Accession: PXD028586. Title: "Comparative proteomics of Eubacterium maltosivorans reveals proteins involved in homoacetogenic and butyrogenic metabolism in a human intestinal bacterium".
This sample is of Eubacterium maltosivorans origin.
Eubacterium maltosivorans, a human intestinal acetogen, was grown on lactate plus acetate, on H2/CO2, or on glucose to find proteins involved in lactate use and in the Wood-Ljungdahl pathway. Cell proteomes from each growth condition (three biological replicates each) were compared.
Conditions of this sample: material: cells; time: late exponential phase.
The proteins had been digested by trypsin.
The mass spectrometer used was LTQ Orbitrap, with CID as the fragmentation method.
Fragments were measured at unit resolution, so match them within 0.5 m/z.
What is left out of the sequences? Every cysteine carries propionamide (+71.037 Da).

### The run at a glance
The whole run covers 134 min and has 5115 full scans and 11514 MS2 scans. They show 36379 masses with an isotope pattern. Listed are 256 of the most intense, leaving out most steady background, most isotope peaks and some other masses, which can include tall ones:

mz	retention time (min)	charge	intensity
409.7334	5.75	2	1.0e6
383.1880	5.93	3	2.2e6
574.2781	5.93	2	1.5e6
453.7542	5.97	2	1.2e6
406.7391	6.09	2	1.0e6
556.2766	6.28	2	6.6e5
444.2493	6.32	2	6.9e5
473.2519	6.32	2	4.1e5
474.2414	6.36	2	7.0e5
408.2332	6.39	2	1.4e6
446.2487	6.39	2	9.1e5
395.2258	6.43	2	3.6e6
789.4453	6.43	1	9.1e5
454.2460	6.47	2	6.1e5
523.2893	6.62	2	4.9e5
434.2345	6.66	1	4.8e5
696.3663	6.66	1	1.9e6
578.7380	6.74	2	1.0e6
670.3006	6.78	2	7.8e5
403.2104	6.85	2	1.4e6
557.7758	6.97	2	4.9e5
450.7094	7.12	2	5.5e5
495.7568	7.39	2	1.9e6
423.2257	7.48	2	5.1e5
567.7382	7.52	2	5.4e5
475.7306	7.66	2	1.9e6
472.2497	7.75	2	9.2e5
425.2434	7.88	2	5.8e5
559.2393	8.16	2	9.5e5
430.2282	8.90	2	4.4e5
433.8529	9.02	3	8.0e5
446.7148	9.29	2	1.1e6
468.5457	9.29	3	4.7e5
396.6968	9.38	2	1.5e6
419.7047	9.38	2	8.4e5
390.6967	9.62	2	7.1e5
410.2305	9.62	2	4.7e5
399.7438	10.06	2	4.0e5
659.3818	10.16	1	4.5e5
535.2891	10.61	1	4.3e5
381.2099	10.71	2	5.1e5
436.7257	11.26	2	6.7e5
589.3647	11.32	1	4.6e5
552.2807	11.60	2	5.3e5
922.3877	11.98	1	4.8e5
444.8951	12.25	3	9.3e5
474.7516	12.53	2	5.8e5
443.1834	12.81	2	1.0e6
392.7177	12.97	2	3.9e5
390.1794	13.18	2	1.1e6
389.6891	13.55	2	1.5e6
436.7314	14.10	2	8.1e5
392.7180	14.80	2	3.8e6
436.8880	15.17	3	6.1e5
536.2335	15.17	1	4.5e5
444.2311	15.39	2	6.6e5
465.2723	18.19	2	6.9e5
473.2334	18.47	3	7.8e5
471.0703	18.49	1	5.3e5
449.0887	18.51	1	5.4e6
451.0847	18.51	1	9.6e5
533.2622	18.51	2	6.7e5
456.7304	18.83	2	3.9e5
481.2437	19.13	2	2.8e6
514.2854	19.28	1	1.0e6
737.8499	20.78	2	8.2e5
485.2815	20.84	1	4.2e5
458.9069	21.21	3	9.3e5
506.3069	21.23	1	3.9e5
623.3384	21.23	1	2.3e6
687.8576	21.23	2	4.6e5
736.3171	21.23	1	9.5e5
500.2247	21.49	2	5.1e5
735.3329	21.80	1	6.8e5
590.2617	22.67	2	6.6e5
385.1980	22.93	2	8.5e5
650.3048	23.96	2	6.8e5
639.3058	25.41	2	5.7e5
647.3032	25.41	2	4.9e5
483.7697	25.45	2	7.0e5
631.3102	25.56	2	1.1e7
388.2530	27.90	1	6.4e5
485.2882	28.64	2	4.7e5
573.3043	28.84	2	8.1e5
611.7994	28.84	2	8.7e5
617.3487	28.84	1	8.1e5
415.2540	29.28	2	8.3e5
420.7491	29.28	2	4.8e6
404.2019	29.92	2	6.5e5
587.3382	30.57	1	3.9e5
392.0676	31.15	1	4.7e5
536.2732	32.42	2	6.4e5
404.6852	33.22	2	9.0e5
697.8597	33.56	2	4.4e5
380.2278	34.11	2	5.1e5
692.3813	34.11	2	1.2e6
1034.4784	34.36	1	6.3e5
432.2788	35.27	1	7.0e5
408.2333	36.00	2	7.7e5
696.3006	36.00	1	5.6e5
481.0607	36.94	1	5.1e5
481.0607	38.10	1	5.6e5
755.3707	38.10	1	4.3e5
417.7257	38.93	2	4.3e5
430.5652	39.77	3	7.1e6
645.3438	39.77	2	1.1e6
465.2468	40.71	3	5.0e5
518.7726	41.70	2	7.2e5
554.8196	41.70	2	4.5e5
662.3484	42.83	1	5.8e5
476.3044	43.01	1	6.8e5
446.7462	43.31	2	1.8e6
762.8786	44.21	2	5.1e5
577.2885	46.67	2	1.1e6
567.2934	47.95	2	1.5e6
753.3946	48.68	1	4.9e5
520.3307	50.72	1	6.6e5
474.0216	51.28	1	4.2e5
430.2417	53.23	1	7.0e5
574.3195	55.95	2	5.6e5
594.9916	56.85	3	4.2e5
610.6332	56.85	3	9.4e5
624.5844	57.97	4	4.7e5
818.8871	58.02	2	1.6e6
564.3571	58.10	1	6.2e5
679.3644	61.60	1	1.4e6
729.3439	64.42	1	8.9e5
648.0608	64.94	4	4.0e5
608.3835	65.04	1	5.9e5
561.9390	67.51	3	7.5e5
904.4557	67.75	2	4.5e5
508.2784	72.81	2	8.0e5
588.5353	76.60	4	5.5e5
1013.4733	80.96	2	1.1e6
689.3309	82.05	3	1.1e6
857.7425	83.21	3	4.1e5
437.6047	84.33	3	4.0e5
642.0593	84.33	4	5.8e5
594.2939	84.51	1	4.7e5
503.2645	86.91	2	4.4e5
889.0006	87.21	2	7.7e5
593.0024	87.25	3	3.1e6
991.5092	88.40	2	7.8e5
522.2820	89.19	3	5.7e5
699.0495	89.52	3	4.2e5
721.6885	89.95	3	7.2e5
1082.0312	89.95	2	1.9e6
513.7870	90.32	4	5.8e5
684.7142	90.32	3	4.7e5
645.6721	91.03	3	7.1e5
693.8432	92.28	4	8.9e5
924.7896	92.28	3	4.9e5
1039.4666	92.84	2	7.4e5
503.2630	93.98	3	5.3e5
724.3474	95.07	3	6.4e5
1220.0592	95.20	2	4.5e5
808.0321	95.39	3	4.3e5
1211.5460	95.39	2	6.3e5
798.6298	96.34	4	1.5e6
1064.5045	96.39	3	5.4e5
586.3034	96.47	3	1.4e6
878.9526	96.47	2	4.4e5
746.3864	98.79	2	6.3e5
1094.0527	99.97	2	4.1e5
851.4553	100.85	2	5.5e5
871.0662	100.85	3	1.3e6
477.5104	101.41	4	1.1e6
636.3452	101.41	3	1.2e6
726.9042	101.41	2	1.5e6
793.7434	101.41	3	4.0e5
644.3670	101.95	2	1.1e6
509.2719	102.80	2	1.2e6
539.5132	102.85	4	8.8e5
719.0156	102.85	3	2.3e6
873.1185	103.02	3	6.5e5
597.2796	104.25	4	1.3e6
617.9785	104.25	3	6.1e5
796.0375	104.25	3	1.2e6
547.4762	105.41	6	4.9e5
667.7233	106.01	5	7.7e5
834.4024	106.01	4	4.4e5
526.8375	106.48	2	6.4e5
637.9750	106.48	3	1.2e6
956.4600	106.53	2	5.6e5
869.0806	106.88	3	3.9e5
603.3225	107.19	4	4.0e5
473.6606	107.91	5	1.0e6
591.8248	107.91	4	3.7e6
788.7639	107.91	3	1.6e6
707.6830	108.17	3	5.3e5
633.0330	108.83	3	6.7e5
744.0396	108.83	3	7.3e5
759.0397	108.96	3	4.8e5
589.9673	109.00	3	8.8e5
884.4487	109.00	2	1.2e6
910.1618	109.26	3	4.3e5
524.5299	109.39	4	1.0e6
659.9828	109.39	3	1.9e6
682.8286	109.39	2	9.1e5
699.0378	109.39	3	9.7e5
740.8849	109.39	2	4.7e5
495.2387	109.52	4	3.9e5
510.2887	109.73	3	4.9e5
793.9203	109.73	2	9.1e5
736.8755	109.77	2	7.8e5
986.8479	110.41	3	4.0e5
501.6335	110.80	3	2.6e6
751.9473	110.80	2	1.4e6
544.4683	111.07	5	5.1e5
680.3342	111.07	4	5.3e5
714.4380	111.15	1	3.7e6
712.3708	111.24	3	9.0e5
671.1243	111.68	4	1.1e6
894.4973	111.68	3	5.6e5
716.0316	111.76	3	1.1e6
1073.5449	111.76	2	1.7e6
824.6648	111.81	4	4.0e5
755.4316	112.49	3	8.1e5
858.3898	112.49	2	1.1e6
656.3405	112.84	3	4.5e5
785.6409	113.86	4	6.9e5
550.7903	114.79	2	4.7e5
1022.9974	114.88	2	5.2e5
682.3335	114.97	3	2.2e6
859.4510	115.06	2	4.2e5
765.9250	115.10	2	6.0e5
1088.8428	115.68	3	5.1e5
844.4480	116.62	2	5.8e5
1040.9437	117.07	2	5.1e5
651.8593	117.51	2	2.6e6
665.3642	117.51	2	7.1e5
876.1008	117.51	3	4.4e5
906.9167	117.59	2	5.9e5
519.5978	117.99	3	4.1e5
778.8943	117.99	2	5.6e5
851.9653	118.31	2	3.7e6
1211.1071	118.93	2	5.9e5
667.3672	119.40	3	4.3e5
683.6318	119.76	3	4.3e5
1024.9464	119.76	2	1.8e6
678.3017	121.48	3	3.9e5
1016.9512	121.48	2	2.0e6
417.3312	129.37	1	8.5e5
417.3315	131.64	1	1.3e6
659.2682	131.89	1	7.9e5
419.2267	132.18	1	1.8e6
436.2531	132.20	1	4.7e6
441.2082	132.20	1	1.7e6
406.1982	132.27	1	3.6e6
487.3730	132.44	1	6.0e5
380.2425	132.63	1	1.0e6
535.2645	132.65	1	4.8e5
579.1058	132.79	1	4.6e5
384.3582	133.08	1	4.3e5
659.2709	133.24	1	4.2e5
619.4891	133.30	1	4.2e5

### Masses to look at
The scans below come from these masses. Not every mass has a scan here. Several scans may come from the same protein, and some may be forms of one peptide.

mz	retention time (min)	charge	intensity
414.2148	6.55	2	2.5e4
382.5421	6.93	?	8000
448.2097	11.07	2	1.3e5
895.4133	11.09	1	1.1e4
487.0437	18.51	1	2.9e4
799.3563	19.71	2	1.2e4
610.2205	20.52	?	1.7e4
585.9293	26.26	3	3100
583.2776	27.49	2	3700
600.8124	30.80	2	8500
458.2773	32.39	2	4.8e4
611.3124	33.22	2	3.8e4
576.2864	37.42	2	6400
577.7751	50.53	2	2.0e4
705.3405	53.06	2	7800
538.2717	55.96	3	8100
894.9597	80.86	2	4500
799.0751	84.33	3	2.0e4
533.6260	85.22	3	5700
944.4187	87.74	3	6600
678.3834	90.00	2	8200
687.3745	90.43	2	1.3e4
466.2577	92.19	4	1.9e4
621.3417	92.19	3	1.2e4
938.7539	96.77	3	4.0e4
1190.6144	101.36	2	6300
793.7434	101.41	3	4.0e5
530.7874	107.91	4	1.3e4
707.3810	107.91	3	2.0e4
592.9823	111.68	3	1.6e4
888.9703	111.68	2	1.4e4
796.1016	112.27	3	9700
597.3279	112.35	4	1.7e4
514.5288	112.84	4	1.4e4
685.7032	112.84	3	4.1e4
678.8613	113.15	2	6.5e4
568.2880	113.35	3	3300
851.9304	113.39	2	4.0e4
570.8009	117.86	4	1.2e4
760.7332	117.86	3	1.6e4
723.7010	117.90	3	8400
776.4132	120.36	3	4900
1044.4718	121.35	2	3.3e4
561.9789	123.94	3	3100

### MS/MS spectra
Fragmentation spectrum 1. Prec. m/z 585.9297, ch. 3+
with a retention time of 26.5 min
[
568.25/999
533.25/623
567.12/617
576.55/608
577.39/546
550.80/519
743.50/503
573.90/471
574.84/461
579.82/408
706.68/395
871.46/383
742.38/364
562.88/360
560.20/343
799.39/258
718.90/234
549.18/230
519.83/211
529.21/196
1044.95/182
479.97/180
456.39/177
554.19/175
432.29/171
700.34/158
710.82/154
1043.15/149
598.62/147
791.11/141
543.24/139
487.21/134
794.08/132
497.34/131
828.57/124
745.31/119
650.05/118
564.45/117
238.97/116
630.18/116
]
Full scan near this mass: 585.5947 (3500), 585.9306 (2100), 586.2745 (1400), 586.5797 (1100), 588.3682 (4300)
Best match: unassigned

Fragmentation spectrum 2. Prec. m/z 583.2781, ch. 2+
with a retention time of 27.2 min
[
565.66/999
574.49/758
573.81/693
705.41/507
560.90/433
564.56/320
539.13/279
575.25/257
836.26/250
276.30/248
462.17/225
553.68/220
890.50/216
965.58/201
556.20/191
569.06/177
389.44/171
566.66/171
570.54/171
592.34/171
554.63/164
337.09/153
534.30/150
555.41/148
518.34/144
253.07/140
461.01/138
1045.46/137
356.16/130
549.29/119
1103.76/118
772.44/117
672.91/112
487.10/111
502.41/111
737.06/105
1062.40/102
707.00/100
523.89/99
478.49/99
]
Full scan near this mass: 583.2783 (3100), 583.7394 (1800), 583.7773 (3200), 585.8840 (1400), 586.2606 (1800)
Best match: LSEMINSDTR - 99%
Peaks accounted for: 276.30 = y2, 478.49 = y4, 574.49 = precursor-H2O^2+, 592.34 = y5, 705.41 = y6, 836.26 = y7, 890.50 = b8, 965.58 = y8

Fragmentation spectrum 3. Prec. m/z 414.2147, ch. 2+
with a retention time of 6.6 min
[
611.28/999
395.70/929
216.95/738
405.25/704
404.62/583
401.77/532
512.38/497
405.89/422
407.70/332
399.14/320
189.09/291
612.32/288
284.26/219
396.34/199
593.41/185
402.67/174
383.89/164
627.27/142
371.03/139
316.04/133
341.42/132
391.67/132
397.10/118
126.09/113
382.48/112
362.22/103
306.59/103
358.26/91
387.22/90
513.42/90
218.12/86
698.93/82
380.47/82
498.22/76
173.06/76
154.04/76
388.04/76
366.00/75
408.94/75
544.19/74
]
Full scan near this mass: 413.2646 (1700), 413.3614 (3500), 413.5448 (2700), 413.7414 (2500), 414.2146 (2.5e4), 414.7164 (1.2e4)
Best match: SEVLDHK - 99%
Peaks accounted for: 189.09 = a2, 216.95 = b2, 284.26 = y2, 316.04 = b3, 399.14 = y3, 405.25 = precursor-H2O^2+, 512.38 = y4, 513.42 = y4 iso1, 544.19 = b5, 611.28 = y5, 612.32 = y5 iso1

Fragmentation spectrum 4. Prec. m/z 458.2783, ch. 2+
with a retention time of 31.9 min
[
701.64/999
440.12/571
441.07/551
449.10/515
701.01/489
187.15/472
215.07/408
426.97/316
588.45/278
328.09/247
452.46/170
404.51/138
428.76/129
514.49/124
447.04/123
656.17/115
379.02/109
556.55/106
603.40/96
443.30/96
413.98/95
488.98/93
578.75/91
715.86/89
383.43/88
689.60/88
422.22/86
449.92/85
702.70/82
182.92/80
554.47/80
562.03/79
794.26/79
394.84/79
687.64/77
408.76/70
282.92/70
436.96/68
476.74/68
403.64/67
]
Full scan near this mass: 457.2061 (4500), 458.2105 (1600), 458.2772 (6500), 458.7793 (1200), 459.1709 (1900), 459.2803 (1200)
Best match: TIIVEVNK - 45%
Peaks accounted for: 187.15 = a2, 215.07 = b2, 328.09 = b3, 426.97 = b4, 449.10 = precursor-H2O^2+, 488.98 = y4, 588.45 = y5, 701.64 = y6, 702.70 = y6 iso1

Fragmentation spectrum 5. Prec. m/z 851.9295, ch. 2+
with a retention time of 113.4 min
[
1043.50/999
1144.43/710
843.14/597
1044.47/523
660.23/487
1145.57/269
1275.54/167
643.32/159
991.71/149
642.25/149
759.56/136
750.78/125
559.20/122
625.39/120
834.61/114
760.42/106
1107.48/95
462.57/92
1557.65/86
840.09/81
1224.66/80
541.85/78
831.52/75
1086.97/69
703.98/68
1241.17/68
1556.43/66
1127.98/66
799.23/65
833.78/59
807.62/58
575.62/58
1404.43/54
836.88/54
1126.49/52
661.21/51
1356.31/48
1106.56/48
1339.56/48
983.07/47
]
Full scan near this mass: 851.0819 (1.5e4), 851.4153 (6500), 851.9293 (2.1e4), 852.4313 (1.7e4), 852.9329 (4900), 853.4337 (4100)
Best match: AINEMTPEEIIDTVK - 99%
Peaks accounted for: 559.20 = b5, 642.25 = b6-H2O, 643.32 = b6-NH3, 660.23 = b6, 661.21 = b6 iso1, 750.78 = y13-H2O^2+, 843.14 = precursor-H2O^2+, 1043.50 = y9, 1044.47 = y9 iso1, 1126.49 = y10-H2O, 1144.43 = y10, 1145.57 = y10 iso1, 1224.66 = b11-NH3, 1275.54 = y11, 1339.56 = b12-NH3

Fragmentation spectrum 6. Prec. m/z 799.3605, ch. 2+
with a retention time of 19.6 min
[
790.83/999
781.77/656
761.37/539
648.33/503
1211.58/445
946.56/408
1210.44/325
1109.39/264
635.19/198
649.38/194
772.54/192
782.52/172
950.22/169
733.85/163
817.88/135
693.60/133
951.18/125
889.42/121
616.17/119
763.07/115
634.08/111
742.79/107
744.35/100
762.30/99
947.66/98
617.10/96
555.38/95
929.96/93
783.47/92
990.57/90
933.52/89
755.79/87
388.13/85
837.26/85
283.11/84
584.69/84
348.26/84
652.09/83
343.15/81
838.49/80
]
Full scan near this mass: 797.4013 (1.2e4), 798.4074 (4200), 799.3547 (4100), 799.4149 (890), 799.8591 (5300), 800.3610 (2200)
Best match: NSGETYGQLGNENSK - 99%
Peaks accounted for: 348.26 = y3, 388.13 = b4, 555.38 = y10^2+, 634.08 = b6-H2O, 635.19 = b6-NH3, 648.33 = y6, 649.38 = y6 iso1, 652.09 = b6, 744.35 = y7-NH3, 761.37 = y7, 762.30 = y7 iso1, 790.83 = precursor-H2O^2+, 837.26 = b8, 889.42 = y8, 933.52 = b9-NH3, 946.56 = y9, 947.66 = y9 iso1, 950.22 = b9, 951.18 = b9 iso1, 1109.39 = y10, 1210.44 = y11

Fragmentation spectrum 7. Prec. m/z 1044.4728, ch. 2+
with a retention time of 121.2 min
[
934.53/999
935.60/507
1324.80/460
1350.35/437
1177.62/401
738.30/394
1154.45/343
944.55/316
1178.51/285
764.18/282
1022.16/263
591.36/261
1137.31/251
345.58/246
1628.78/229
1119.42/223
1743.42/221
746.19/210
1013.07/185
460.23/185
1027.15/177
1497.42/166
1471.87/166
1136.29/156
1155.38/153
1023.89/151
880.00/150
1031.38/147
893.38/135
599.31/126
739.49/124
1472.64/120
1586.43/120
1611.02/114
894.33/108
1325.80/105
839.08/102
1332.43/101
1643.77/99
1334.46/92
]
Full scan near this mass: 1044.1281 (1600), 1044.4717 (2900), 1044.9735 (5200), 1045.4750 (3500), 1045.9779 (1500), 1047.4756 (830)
Best match: SIEDGDFFENPVFMDGIR - 99%
Peaks accounted for: 460.23 = y4, 591.36 = y5, 599.31 = b6-H2O, 738.30 = y6, 739.49 = y6 iso1, 746.19 = b7-H2O, 764.18 = b7, 880.00 = y15^2+, 893.38 = b8-H2O, 934.53 = y8, 935.60 = y8 iso1, 944.55 = y16^2+, 1031.38 = y9-NH3, 1136.29 = b10-H2O, 1137.31 = b10-NH3, 1154.45 = b10, 1155.38 = b10 iso1, 1177.62 = y10, 1178.51 = y10 iso1, 1324.80 = y11, 1325.80 = y11 iso1, 1332.43 = b12-H2O, 1350.35 = b12, 1471.87 = y12, 1497.42 = b13, 1628.78 = b14, 1643.77 = y14

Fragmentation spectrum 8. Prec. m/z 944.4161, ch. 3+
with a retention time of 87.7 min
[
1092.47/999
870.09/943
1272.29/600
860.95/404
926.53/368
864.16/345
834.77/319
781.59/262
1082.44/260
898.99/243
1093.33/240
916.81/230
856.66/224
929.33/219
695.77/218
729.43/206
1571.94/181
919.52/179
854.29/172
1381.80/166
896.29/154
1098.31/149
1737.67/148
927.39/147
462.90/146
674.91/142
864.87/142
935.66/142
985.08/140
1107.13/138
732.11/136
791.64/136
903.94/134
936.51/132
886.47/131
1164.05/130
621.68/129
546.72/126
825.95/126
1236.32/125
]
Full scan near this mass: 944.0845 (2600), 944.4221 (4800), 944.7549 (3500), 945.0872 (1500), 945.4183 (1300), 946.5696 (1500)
Best match: LYDYIHDN[Deamidated]PQCM[Oxidation]SAPVDYTNDIR - 65%; LYDYIHDNPQCM[Oxidation]SAPVDYTNDIR isolated at M+1 - 15%; LYDYIHDNPQ[Deamidated]CM[Oxidation]SAPVDYTNDIR - 5%
The 1 Da shift has two readings: isotope or deamidation.
Peaks accounted for, assuming the first: 781.59 = y6, 791.64 = b12^2+, 825.95 = b13-H2O^2+, 834.77 = b13^2+, 870.09 = b14^2+, 896.29 = y7, 898.99 = y15^2+, 1082.44 = y18^2+, 1092.47 = y9, 1093.33 = y9 iso1, 1272.29 = b21^2+, 1571.94 = y13

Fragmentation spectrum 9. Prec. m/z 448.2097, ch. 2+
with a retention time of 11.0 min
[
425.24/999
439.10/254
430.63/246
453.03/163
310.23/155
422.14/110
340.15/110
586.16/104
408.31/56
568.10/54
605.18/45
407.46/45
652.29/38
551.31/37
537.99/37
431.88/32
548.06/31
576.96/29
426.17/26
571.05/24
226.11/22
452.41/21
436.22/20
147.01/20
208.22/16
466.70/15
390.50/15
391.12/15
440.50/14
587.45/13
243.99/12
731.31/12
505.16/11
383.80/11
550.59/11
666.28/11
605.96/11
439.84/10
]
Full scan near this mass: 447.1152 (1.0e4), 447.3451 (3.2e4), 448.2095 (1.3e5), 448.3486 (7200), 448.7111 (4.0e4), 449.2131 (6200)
Best match: ENNIDYK - 99%
Peaks accounted for: 226.11 = b2-H2O, 310.23 = y2, 340.15 = b3-H2O, 425.24 = y3, 426.17 = y3 iso1, 439.10 = precursor-H2O^2+, 453.03 = b4-H2O, 568.10 = b5-H2O, 586.16 = b5, 652.29 = y5

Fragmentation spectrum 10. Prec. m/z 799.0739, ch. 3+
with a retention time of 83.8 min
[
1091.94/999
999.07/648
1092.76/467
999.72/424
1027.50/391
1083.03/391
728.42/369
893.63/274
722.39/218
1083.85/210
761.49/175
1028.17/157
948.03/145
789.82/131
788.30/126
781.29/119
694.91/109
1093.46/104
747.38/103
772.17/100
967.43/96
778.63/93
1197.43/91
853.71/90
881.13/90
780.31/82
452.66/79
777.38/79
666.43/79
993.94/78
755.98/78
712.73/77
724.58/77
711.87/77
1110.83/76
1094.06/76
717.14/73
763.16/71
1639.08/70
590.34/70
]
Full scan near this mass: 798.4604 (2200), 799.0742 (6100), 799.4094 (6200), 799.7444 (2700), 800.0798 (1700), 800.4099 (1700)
Best match: IVEGPNPLM[Oxidation]AELGAGGPATDVDKK - 90%
Peaks accounted for: 666.43 = y20^3+, 724.58 = b15-H2O^2+, 728.42 = y22^3+, 761.49 = y23^3+, 788.30 = y16^2+, 893.63 = y18^2+, 967.43 = b9, 999.07 = y20^2+, 1027.50 = y21^2+, 1083.03 = y22-H2O^2+, 1091.94 = y22^2+

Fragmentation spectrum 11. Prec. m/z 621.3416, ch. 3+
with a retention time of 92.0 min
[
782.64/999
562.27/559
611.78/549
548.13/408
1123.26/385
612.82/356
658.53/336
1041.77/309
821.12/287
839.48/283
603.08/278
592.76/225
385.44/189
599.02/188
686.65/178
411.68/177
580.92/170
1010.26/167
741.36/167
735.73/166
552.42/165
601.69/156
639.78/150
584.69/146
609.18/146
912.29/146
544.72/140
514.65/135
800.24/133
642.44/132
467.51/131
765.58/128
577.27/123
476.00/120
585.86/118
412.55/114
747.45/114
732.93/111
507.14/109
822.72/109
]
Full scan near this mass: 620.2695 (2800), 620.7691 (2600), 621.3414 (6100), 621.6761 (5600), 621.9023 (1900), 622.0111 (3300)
Best match: ANIHYLVTEYGKVNLK - 90%
Peaks accounted for: 476.00 = y8^2+, 601.69 = y5, 603.08 = b10^2+, 658.53 = y6, 686.65 = b12-H2O^2+, 782.64 = y13^2+, 1041.77 = b9

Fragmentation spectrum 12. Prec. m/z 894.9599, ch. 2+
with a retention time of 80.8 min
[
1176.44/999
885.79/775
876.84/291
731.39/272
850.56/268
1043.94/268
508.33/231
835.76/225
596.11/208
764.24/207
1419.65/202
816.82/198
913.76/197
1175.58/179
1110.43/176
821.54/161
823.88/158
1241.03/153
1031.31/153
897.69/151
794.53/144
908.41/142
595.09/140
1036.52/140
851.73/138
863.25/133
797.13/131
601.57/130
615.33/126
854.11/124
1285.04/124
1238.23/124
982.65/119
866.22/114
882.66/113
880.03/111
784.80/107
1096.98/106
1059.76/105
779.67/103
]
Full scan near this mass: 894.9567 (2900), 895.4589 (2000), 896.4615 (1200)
Best match: QIENGAPTDVFISAAQK - 60%
Peaks accounted for: 596.11 = b6-NH3, 764.24 = y7, 863.25 = y8, 885.79 = precursor-H2O^2+, 908.41 = b9-H2O, 1176.44 = y11

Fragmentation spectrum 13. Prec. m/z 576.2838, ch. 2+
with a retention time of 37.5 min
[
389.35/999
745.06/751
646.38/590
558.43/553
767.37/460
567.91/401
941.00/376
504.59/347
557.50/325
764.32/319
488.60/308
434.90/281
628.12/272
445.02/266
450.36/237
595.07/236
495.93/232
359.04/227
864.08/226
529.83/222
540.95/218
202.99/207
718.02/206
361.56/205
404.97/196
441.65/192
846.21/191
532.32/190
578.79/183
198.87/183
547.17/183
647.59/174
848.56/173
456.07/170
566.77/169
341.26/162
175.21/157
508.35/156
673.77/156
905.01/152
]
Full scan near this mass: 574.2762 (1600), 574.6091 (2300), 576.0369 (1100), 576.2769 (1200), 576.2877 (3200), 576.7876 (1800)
Best match: no confident match

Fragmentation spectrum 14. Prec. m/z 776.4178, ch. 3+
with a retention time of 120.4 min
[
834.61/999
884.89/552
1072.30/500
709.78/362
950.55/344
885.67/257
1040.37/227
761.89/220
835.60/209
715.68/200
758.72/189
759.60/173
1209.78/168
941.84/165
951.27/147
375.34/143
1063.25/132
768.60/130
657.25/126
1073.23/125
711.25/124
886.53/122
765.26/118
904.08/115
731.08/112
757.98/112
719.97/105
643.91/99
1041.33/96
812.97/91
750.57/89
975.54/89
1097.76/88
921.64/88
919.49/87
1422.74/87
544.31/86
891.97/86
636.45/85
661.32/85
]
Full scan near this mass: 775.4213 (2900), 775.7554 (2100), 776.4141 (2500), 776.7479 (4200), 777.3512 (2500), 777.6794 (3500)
Best match: AINEMTPEEIIDTVKVAGLAGR - 90%
Peaks accounted for: 544.31 = y6, 657.25 = y13^2+, 834.61 = y16^2+, 884.89 = y17^2+, 950.55 = y18^2+, 1063.25 = y20-H2O^2+, 1072.30 = y20^2+

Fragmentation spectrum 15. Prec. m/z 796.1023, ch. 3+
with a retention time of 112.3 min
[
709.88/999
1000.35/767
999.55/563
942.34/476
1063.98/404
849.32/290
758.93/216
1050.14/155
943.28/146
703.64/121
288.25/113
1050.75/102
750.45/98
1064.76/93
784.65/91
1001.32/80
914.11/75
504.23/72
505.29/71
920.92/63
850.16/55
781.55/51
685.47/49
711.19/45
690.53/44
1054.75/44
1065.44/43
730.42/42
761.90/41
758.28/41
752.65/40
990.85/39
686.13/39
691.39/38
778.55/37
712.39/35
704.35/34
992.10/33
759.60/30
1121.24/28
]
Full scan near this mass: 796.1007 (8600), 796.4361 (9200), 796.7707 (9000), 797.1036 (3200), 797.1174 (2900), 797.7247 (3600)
Best match: LFKDGEVVETLVGLRPESELR - 90%
Peaks accounted for: 288.25 = y2, 709.88 = y19^3+, 730.42 = y6, 849.32 = y15^2+, 942.34 = y17^2+ or b17^2+, 999.55 = y8, 1050.14 = b19^2+, 1054.75 = y19-H2O^2+, 1063.98 = y19^2+

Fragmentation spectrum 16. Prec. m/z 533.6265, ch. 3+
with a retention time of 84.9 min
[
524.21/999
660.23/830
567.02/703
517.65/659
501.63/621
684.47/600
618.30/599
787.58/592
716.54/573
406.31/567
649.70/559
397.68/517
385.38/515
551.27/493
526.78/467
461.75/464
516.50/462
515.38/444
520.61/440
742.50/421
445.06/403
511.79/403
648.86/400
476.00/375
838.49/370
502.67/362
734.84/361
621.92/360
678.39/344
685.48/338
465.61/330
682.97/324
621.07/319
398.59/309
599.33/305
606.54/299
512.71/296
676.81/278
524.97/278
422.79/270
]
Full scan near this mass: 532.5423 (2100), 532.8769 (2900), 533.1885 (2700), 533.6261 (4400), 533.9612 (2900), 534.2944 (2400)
Best match: KAIAQGFAYYTPIR - 90%
Peaks accounted for: 385.38 = y3, 476.00 = b9^2+, 716.54 = b7, 787.58 = b8

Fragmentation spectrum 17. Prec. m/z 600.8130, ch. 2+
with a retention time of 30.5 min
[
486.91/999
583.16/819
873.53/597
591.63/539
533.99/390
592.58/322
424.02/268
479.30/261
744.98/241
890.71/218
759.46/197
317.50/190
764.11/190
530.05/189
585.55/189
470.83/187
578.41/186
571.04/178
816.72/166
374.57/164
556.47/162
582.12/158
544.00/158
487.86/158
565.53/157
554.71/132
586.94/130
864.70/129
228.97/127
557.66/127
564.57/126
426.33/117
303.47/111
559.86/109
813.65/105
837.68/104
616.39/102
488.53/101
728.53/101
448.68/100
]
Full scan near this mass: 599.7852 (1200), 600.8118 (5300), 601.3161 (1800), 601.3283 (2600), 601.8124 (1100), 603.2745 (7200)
Best match: DIVGGPAESTVR - 90%
Peaks accounted for: 486.91 = y10^2+, 759.46 = y7, 816.72 = y8, 873.53 = y9

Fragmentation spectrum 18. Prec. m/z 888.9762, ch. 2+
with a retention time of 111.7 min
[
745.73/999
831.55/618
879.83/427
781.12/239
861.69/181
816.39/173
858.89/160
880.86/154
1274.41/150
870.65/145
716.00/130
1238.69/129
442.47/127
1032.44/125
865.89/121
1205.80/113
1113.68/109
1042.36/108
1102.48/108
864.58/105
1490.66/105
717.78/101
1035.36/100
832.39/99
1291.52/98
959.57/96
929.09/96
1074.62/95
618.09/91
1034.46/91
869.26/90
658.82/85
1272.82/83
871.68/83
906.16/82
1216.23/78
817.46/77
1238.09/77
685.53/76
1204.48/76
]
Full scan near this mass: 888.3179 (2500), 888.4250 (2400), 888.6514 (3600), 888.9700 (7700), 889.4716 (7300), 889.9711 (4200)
Best match: DTAPTSGLGFIKELEAK - 99%
Peaks accounted for: 716.00 = b14^2+, 745.73 = y14^2+, 781.12 = y15^2+, 831.55 = y16^2+, 879.83 = precursor-H2O^2+, 959.57 = y8-H2O, 1034.46 = y9, 1204.48 = y11, 1291.52 = y12

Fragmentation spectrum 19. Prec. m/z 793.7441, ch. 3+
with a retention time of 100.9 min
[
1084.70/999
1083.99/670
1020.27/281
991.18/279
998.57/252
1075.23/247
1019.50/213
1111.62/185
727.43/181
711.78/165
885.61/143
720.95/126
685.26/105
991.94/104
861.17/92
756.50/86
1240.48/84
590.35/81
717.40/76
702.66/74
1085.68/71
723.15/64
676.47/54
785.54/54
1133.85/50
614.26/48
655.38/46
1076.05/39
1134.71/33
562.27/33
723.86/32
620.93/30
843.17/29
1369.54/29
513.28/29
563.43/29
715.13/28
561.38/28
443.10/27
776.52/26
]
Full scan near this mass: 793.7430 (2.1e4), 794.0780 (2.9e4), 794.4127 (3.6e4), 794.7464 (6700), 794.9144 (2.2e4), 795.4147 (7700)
Compared with scan 10, the neutral mass is about 15.99 Da lighter. Moved by the same mass, divided by the ion's charge: scan 10's y18^2+ to 885.61, y20^2+ to 991.18, y21^2+ to 1019.50, y22^2+ to 1083.99, y22^3+ to 723.15.
Best match: IVEGPNPLMAELGAGGPATDVDKK - 90%
Peaks accounted for: 715.13 = y15^2+, 723.15 = y22^3+, 756.50 = y23^3+, 776.52 = y7, 885.61 = y18^2+, 991.18 = y20^2+, 1019.50 = y21^2+, 1075.23 = y22-H2O^2+, 1083.99 = y22^2+, 1133.85 = y23^2+

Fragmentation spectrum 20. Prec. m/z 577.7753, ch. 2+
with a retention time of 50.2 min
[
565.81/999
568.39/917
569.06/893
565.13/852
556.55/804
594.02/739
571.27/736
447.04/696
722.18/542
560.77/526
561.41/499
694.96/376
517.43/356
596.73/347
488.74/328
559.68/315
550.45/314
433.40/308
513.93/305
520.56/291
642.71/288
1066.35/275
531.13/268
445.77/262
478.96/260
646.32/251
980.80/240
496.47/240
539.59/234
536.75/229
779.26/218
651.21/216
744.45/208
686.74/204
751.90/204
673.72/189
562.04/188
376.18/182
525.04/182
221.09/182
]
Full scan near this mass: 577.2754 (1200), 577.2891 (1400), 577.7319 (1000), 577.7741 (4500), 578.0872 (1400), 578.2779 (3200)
Best match: [Gln->pyro-Glu]-QTYAFGAGTQK - 98%
Peaks accounted for: 376.18 = y3 or b3, 433.40 = y4, 447.04 = b4, 561.41 = y6, 568.39 = precursor-H2O^2+, 594.02 = b5, 651.21 = b6, 722.18 = b7, 779.26 = y8 or b8

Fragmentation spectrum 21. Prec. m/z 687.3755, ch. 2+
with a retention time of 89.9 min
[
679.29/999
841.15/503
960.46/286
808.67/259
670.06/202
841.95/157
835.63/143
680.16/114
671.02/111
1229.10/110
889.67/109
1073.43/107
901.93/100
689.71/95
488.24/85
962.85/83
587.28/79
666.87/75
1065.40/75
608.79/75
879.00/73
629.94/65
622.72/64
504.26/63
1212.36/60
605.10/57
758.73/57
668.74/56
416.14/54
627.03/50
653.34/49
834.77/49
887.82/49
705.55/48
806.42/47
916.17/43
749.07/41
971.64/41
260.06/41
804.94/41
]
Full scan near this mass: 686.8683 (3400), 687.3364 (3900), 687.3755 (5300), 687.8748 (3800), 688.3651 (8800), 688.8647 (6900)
Best match: QAIVQEIADKMK - 90%
Peaks accounted for: 260.06 = y2-H2O, 504.26 = y4-NH3, 679.29 = precursor-NH3^2+, 705.55 = y6, 835.63 = b8-H2O

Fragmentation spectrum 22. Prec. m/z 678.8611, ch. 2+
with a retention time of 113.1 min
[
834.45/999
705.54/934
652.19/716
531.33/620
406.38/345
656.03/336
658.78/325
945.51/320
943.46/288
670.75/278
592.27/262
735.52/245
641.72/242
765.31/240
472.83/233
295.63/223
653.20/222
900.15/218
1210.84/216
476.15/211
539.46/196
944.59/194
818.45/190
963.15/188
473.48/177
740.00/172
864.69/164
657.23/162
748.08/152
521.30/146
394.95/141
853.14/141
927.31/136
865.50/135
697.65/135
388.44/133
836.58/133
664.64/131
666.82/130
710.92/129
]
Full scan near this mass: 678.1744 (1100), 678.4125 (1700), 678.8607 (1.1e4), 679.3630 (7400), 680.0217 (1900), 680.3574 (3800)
Best match: [Gln->pyro-Glu]-QAIVQEIADKMK - 99%
Peaks accounted for: 406.38 = y3, 521.30 = y4, 531.33 = y9^2+, 592.27 = y5, 652.19 = b6, 653.20 = b6 iso1, 705.54 = y6, 765.31 = b7, 818.45 = b8-H2O, 834.45 = y7, 836.58 = b8, 945.51 = y8-NH3, 1210.84 = b11

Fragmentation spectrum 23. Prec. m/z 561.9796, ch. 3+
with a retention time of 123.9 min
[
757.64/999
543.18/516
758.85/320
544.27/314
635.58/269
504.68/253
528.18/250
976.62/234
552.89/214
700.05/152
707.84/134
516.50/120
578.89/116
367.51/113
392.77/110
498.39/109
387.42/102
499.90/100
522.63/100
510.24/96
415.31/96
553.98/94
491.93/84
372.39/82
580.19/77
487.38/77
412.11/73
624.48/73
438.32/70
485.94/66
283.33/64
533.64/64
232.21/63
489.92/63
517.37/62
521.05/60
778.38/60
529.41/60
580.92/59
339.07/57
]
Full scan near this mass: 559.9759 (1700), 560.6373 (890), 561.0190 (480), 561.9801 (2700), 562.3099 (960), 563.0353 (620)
Best match: GIDEIIAGIEEAAVKR - 90%
Peaks accounted for: 415.31 = b4, 510.24 = b5-H2O, 522.63 = y10^2+, 528.18 = b5, 543.18 = y15^3+, 578.89 = y11^2+, 635.58 = y12^2+, 700.05 = y13^2+, 757.64 = y14^2+

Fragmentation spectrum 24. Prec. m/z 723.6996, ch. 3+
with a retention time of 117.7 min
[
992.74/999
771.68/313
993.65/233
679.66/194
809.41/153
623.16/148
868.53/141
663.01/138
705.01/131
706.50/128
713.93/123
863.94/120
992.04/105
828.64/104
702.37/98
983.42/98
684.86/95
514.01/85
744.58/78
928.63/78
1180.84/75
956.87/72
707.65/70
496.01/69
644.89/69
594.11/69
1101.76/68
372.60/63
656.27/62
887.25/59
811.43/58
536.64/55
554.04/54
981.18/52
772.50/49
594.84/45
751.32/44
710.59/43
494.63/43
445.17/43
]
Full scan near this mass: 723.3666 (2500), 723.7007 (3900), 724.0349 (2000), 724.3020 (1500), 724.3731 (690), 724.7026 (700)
Best match: AIEEAIALIGQ[Deamidated]ADEHLM[Oxidation]EAK - 80%; AIEEAIALIGQADEHLM[Oxidation]EAK isolated at M+1 - 5%
The 1 Da shift has two readings: isotope or deamidation.
Peaks accounted for, assuming the first: 372.60 = y6^2+, 514.01 = b5, 594.84 = y10^2+, 623.16 = y11^2+, 679.66 = y12^2+, 771.68 = y14^2+, 811.43 = b8, 828.64 = y15^2+, 863.94 = y16^2+, 928.63 = y17^2+, 992.74 = y18^2+

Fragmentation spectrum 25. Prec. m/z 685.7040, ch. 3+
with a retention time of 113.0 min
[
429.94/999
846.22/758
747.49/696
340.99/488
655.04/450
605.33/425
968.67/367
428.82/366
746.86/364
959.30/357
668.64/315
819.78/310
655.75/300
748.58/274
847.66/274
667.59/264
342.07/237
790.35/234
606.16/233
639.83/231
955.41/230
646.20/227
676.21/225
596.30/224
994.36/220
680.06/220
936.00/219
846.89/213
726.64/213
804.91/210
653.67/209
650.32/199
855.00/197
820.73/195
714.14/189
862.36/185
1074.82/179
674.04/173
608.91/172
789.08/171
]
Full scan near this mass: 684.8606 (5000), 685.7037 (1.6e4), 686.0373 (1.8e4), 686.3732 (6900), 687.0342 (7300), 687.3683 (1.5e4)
Best match: SFIKEYAEKLVTAEEAVK - 99%
Peaks accounted for: 429.94 = y12^3+, 596.30 = b10-H2O^2+, 605.33 = b5 or b10^2+, 608.91 = y11^2+, 646.20 = y6, 655.04 = b11^2+, 747.49 = y7, 748.58 = y7 iso1, 790.35 = y14^2+, 846.22 = y8, 955.41 = b17^2+, 959.30 = y9

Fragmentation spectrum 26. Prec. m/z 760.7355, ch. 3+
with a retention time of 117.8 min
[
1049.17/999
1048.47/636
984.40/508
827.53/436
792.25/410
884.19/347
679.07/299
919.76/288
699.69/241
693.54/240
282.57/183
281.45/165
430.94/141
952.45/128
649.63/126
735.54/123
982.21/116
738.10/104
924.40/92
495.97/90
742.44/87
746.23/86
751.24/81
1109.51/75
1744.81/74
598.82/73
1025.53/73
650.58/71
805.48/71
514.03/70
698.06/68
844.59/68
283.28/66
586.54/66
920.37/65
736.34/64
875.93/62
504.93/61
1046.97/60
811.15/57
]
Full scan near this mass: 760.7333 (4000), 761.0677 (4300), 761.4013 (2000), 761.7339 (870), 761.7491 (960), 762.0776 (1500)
Best match: AIEEAIALIGQADEHLMEAKK - 99%
Peaks accounted for: 514.03 = b5, 586.54 = y10^2+, 679.07 = y12^2+, 693.54 = y19-H2O^3+, 699.69 = y19^3+, 735.54 = y13^2+, 792.25 = y14^2+, 827.53 = y15^2+, 884.19 = y16^2+, 919.76 = y17^2+, 924.40 = b9, 984.40 = y18^2+, 1048.47 = y19^2+, 1109.51 = b11

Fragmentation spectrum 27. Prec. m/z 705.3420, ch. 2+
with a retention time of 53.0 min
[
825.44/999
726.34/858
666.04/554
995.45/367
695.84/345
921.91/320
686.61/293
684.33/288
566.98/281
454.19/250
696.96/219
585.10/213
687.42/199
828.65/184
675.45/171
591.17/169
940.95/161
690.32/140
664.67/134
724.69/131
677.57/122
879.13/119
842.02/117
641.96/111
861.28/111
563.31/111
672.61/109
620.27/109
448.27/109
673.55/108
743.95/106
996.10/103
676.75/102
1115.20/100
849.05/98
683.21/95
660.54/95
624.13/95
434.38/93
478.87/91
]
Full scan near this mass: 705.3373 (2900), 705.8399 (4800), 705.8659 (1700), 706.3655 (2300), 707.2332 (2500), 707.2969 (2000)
Best match: EVDAGLVYETDAK - 99%
Peaks accounted for: 454.19 = b5-H2O, 563.31 = y5, 684.33 = b7, 695.84 = precursor-H2O^2+, 726.34 = y6, 825.44 = y7, 995.45 = y9

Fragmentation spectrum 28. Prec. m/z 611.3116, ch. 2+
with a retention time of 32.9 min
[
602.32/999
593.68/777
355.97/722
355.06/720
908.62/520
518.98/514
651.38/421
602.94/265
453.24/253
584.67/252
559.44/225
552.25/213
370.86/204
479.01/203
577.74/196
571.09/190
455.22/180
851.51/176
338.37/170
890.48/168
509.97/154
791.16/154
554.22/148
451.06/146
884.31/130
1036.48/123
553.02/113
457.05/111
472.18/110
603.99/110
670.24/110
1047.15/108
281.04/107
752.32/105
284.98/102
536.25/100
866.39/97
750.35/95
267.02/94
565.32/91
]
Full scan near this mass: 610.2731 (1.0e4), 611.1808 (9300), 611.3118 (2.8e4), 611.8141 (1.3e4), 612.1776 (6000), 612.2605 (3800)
Best match: NAQGTVVVDYR - 99%
Peaks accounted for: 338.37 = y2, 453.24 = y3, 455.22 = b5-NH3 or y8^2+, 472.18 = b5, 518.98 = y9^2+, 552.25 = y4, 554.22 = b6-NH3 or y10^2+, 602.32 = precursor-H2O^2+, 651.38 = y5, 670.24 = b7, 750.35 = y6, 752.32 = b8-NH3, 851.51 = y7, 866.39 = b9-H2O, 884.31 = b9, 890.48 = y8-H2O, 908.62 = y8, 1036.48 = y9

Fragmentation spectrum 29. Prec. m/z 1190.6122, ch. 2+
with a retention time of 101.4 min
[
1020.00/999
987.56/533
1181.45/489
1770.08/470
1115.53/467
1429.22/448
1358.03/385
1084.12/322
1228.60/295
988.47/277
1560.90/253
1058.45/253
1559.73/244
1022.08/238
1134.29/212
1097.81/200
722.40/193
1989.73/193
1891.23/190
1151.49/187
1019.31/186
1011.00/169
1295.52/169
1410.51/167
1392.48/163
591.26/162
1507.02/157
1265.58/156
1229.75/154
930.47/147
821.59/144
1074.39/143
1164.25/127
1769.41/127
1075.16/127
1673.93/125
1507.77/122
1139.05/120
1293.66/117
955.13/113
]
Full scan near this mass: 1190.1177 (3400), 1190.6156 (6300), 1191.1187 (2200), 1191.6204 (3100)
Best match: IVEGPNPLMAELGAGGPATDVDKK isolated at M+1 - 70%; IVEGPN[Deamidated]PLMAELGAGGPATDVDKK - 30%
The 1 Da shift has two readings: isotope or deamidation.
Peaks accounted for, assuming the first: 930.47 = y9, 987.56 = y10, 988.47 = y10 iso1, 1020.00 = y21^2+, 1058.45 = y11, 1084.12 = y22^2+, 1115.53 = y12, 1151.49 = b11, 1181.45 = precursor-H2O^2+, 1228.60 = y13, 1229.75 = y13 iso1, 1293.66 = a13, 1358.03 = y14, 1392.48 = b14, 1559.73 = y16, 1560.90 = y16 iso1, 1770.08 = y18, 1989.73 = b21

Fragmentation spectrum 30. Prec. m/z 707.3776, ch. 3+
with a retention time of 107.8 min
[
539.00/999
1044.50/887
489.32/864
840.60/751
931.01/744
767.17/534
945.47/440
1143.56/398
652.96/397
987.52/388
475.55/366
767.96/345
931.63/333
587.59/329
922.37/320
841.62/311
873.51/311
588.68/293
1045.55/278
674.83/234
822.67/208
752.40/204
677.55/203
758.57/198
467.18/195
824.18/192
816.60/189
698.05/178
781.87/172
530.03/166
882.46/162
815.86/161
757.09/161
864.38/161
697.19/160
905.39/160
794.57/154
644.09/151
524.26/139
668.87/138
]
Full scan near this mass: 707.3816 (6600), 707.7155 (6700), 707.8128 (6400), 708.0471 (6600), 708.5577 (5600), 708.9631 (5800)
Best match: ELDRALAAHVVENDLVDLK - 99%
Peaks accounted for: 489.32 = b9^2+, 530.03 = b10-H2O^2+, 539.00 = b10^2+, 587.59 = y5, 644.09 = b12-H2O^2+, 652.96 = b12^2+, 752.40 = b7-NH3, 758.57 = b14-H2O^2+, 767.17 = b14^2+, 816.60 = y7, 824.18 = b15^2+, 840.60 = b8, 841.62 = b8 iso1, 873.51 = b16^2+, 882.46 = y16^2+, 931.01 = b17^2+, 945.47 = y8, 987.52 = b18^2+, 1044.50 = y9, 1045.55 = y9 iso1, 1143.56 = y10

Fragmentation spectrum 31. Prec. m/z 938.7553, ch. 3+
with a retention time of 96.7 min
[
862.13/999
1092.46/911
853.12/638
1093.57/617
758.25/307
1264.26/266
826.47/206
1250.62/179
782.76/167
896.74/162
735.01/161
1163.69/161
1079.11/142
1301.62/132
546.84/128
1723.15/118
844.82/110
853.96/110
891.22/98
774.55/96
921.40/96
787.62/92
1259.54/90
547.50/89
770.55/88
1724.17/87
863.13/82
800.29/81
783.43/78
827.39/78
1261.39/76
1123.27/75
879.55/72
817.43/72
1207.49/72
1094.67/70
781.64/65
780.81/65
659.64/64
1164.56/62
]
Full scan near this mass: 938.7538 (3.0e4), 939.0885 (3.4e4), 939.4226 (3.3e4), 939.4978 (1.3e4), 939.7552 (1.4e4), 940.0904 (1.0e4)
Best match: LYDYIHDNPQCMSAPVDYTNDIR - 90%
Peaks accounted for: 546.84 = y9^2+, 781.64 = y6, 782.76 = b12^2+, 817.43 = b13-H2O^2+, 826.47 = b13^2+, 853.12 = b14-H2O^2+, 862.13 = b14^2+, 879.55 = y7-NH3, 891.22 = y15^2+, 896.74 = y7, 1092.46 = y9, 1093.57 = y9 iso1, 1163.69 = y10, 1164.56 = y10 iso1, 1250.62 = y11, 1259.54 = b10, 1264.26 = b21^2+

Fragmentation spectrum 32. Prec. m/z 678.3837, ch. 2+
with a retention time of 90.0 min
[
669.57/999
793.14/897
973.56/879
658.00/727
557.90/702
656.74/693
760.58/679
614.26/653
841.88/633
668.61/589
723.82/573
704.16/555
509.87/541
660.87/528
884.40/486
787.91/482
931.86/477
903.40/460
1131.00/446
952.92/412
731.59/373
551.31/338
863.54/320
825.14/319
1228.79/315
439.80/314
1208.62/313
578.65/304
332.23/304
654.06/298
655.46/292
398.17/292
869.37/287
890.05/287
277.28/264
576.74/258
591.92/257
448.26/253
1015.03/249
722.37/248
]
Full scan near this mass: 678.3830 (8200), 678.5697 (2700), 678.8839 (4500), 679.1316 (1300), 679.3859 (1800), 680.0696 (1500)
Best match: AGLPTGVLNTVTGR - 90%
Peaks accounted for: 557.90 = y11^2+, 669.57 = precursor-H2O^2+, 760.58 = y7

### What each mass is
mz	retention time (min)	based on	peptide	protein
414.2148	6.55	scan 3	SEVLDHK	trxA
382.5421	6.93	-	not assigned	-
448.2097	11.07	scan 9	ENNIDYK	rplJ
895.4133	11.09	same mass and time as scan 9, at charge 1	ENNIDYK	rplJ
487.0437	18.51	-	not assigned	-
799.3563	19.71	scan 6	NSGETYGQLGNENSK	NADH-quinone oxidoreductase subunit NuoF (A0A4P9C6A1)
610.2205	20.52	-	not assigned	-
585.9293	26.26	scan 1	not assigned	-
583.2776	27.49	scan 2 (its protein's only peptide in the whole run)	LSEMINSDTR	Type I-B CRISPR-associated protein Cas8b/Csh1 (A0A4P9CAB0) (rests on one peptide)
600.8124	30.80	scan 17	DIVGGPAESTVR	argH
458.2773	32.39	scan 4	TIIVEVNK (only a guess)	Butyryl-CoA:acetate CoA-transferase (A0A4P9CD14), if the peptide is right
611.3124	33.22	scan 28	NAQGTVVVDYR	rplJ
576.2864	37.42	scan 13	not assigned	-
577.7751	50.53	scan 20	[Gln->pyro-Glu]-QTYAFGAGTQK	Butyryl-CoA:acetate CoA-transferase (A0A4P9CD14)
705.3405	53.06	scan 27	EVDAGLVYETDAK	modA
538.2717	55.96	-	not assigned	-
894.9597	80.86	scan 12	QIENGAPTDVFISAAQK (uncertain)	modA, if the peptide is right
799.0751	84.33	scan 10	IVEGPNPLM[Oxidation]AELGAGGPATDVDKK	Butyryl-CoA:acetate CoA-transferase (A0A4P9CD14)
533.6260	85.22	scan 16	KAIAQGFAYYTPIR	Butyryl-CoA:acetate CoA-transferase (A0A4P9CD14)
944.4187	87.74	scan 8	LYDYIHDN[Deamidated]PQCM[Oxidation]SAPVDYTNDIR (uncertain)	Butyryl-CoA:acetate CoA-transferase (A0A4P9CD14)
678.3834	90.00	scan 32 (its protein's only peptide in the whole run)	AGLPTGVLNTVTGR	NADP-dependent glyceraldehyde-3-phosphate dehydrogenase (A0A4P9C3U5) (rests on one peptide)
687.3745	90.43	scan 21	QAIVQEIADKMK	rplJ
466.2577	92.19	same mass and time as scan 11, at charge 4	ANIHYLVTEYGKVNLK	Butyryl-CoA:acetate CoA-transferase (A0A4P9CD14)
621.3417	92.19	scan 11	ANIHYLVTEYGKVNLK	Butyryl-CoA:acetate CoA-transferase (A0A4P9CD14)
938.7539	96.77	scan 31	LYDYIHDNPQCMSAPVDYTNDIR	Butyryl-CoA:acetate CoA-transferase (A0A4P9CD14)
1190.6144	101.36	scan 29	IVEGPNPLMAELGAGGPATDVDKK isolated at M+1 (uncertain)	Butyryl-CoA:acetate CoA-transferase (A0A4P9CD14)
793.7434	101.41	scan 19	IVEGPNPLMAELGAGGPATDVDKK	Butyryl-CoA:acetate CoA-transferase (A0A4P9CD14)
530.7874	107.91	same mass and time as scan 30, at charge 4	ELDRALAAHVVENDLVDLK	Butyryl-CoA:acetate CoA-transferase (A0A4P9CD14)
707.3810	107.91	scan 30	ELDRALAAHVVENDLVDLK	Butyryl-CoA:acetate CoA-transferase (A0A4P9CD14)
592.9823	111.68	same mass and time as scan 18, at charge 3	DTAPTSGLGFIKELEAK	gpmI
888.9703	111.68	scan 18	DTAPTSGLGFIKELEAK	gpmI
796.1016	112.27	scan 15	LFKDGEVVETLVGLRPESELR	trxA
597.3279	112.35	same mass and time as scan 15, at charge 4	LFKDGEVVETLVGLRPESELR	trxA
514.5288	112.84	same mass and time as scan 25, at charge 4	SFIKEYAEKLVTAEEAVK	Butyryl-CoA:acetate CoA-transferase (A0A4P9CD14)
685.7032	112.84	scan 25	SFIKEYAEKLVTAEEAVK	Butyryl-CoA:acetate CoA-transferase (A0A4P9CD14)
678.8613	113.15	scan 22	[Gln->pyro-Glu]-QAIVQEIADKMK	rplJ
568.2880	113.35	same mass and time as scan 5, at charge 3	AINEMTPEEIIDTVK	NADH-quinone oxidoreductase subunit NuoF (A0A4P9C6A1)
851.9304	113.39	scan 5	AINEMTPEEIIDTVK	NADH-quinone oxidoreductase subunit NuoF (A0A4P9C6A1)
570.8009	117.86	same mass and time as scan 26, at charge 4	AIEEAIALIGQADEHLMEAKK	Zinc transporter (A0A4P9CFH4)
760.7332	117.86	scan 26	AIEEAIALIGQADEHLMEAKK	Zinc transporter (A0A4P9CFH4)
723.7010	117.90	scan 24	AIEEAIALIGQ[Deamidated]ADEHLM[Oxidation]EAK (uncertain)	Zinc transporter (A0A4P9CFH4)
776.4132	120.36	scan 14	AINEMTPEEIIDTVKVAGLAGR	NADH-quinone oxidoreductase subunit NuoF (A0A4P9C6A1)
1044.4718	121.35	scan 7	SIEDGDFFENPVFMDGIR	gpmI
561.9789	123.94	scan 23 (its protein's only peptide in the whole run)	GIDEIIAGIEEAAVKR	Transcriptional regulator (A0A4P9C8Z9) (rests on one peptide)

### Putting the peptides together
- Scans 3 and 15: 2 peptides of Thioredoxin (trxA, A0A4P9C9U5). These scans cover residues 12-18 and 78-98 of its 107 residues.
- Scans 5, 6 and 14: 3 peptides of NADH-quinone oxidoreductase subunit NuoF (CPZ25_006595, A0A4P9C6A1). These scans cover residues 135-156 and 324-338 of its 586 residues.
- Scans 7 and 18: 2 peptides of 2,3-bisphosphoglycerate-independent phosphoglycerate mutase (gpmI, A0A4P9CB31). These scans cover residues 85-102 and 154-170 of its 510 residues.
- Scans 8, 10, 11, 16, 19, 20, 25, 29, 30 and 31: 7 peptides of Butyryl-CoA:acetate CoA-transferase (CPZ25_020360, A0A4P9CD14). These scans cover residues 2-19, 38-56, 91-104, 181-204, 274-307 and 395-410 of its 450 residues. Scan 4 may belong here too.
- Scans 9, 21, 22 and 28: 3 peptides of Large ribosomal subunit protein uL10 (rplJ, A0A4P9CED3). These scans cover residues 8-30 and 46-52 of its 175 residues.
- Scans 24 and 26: 2 peptides of Zinc transporter (CPZ25_018720, A0A4P9CFH4). These scans cover residues 96-116 of its 121 residues.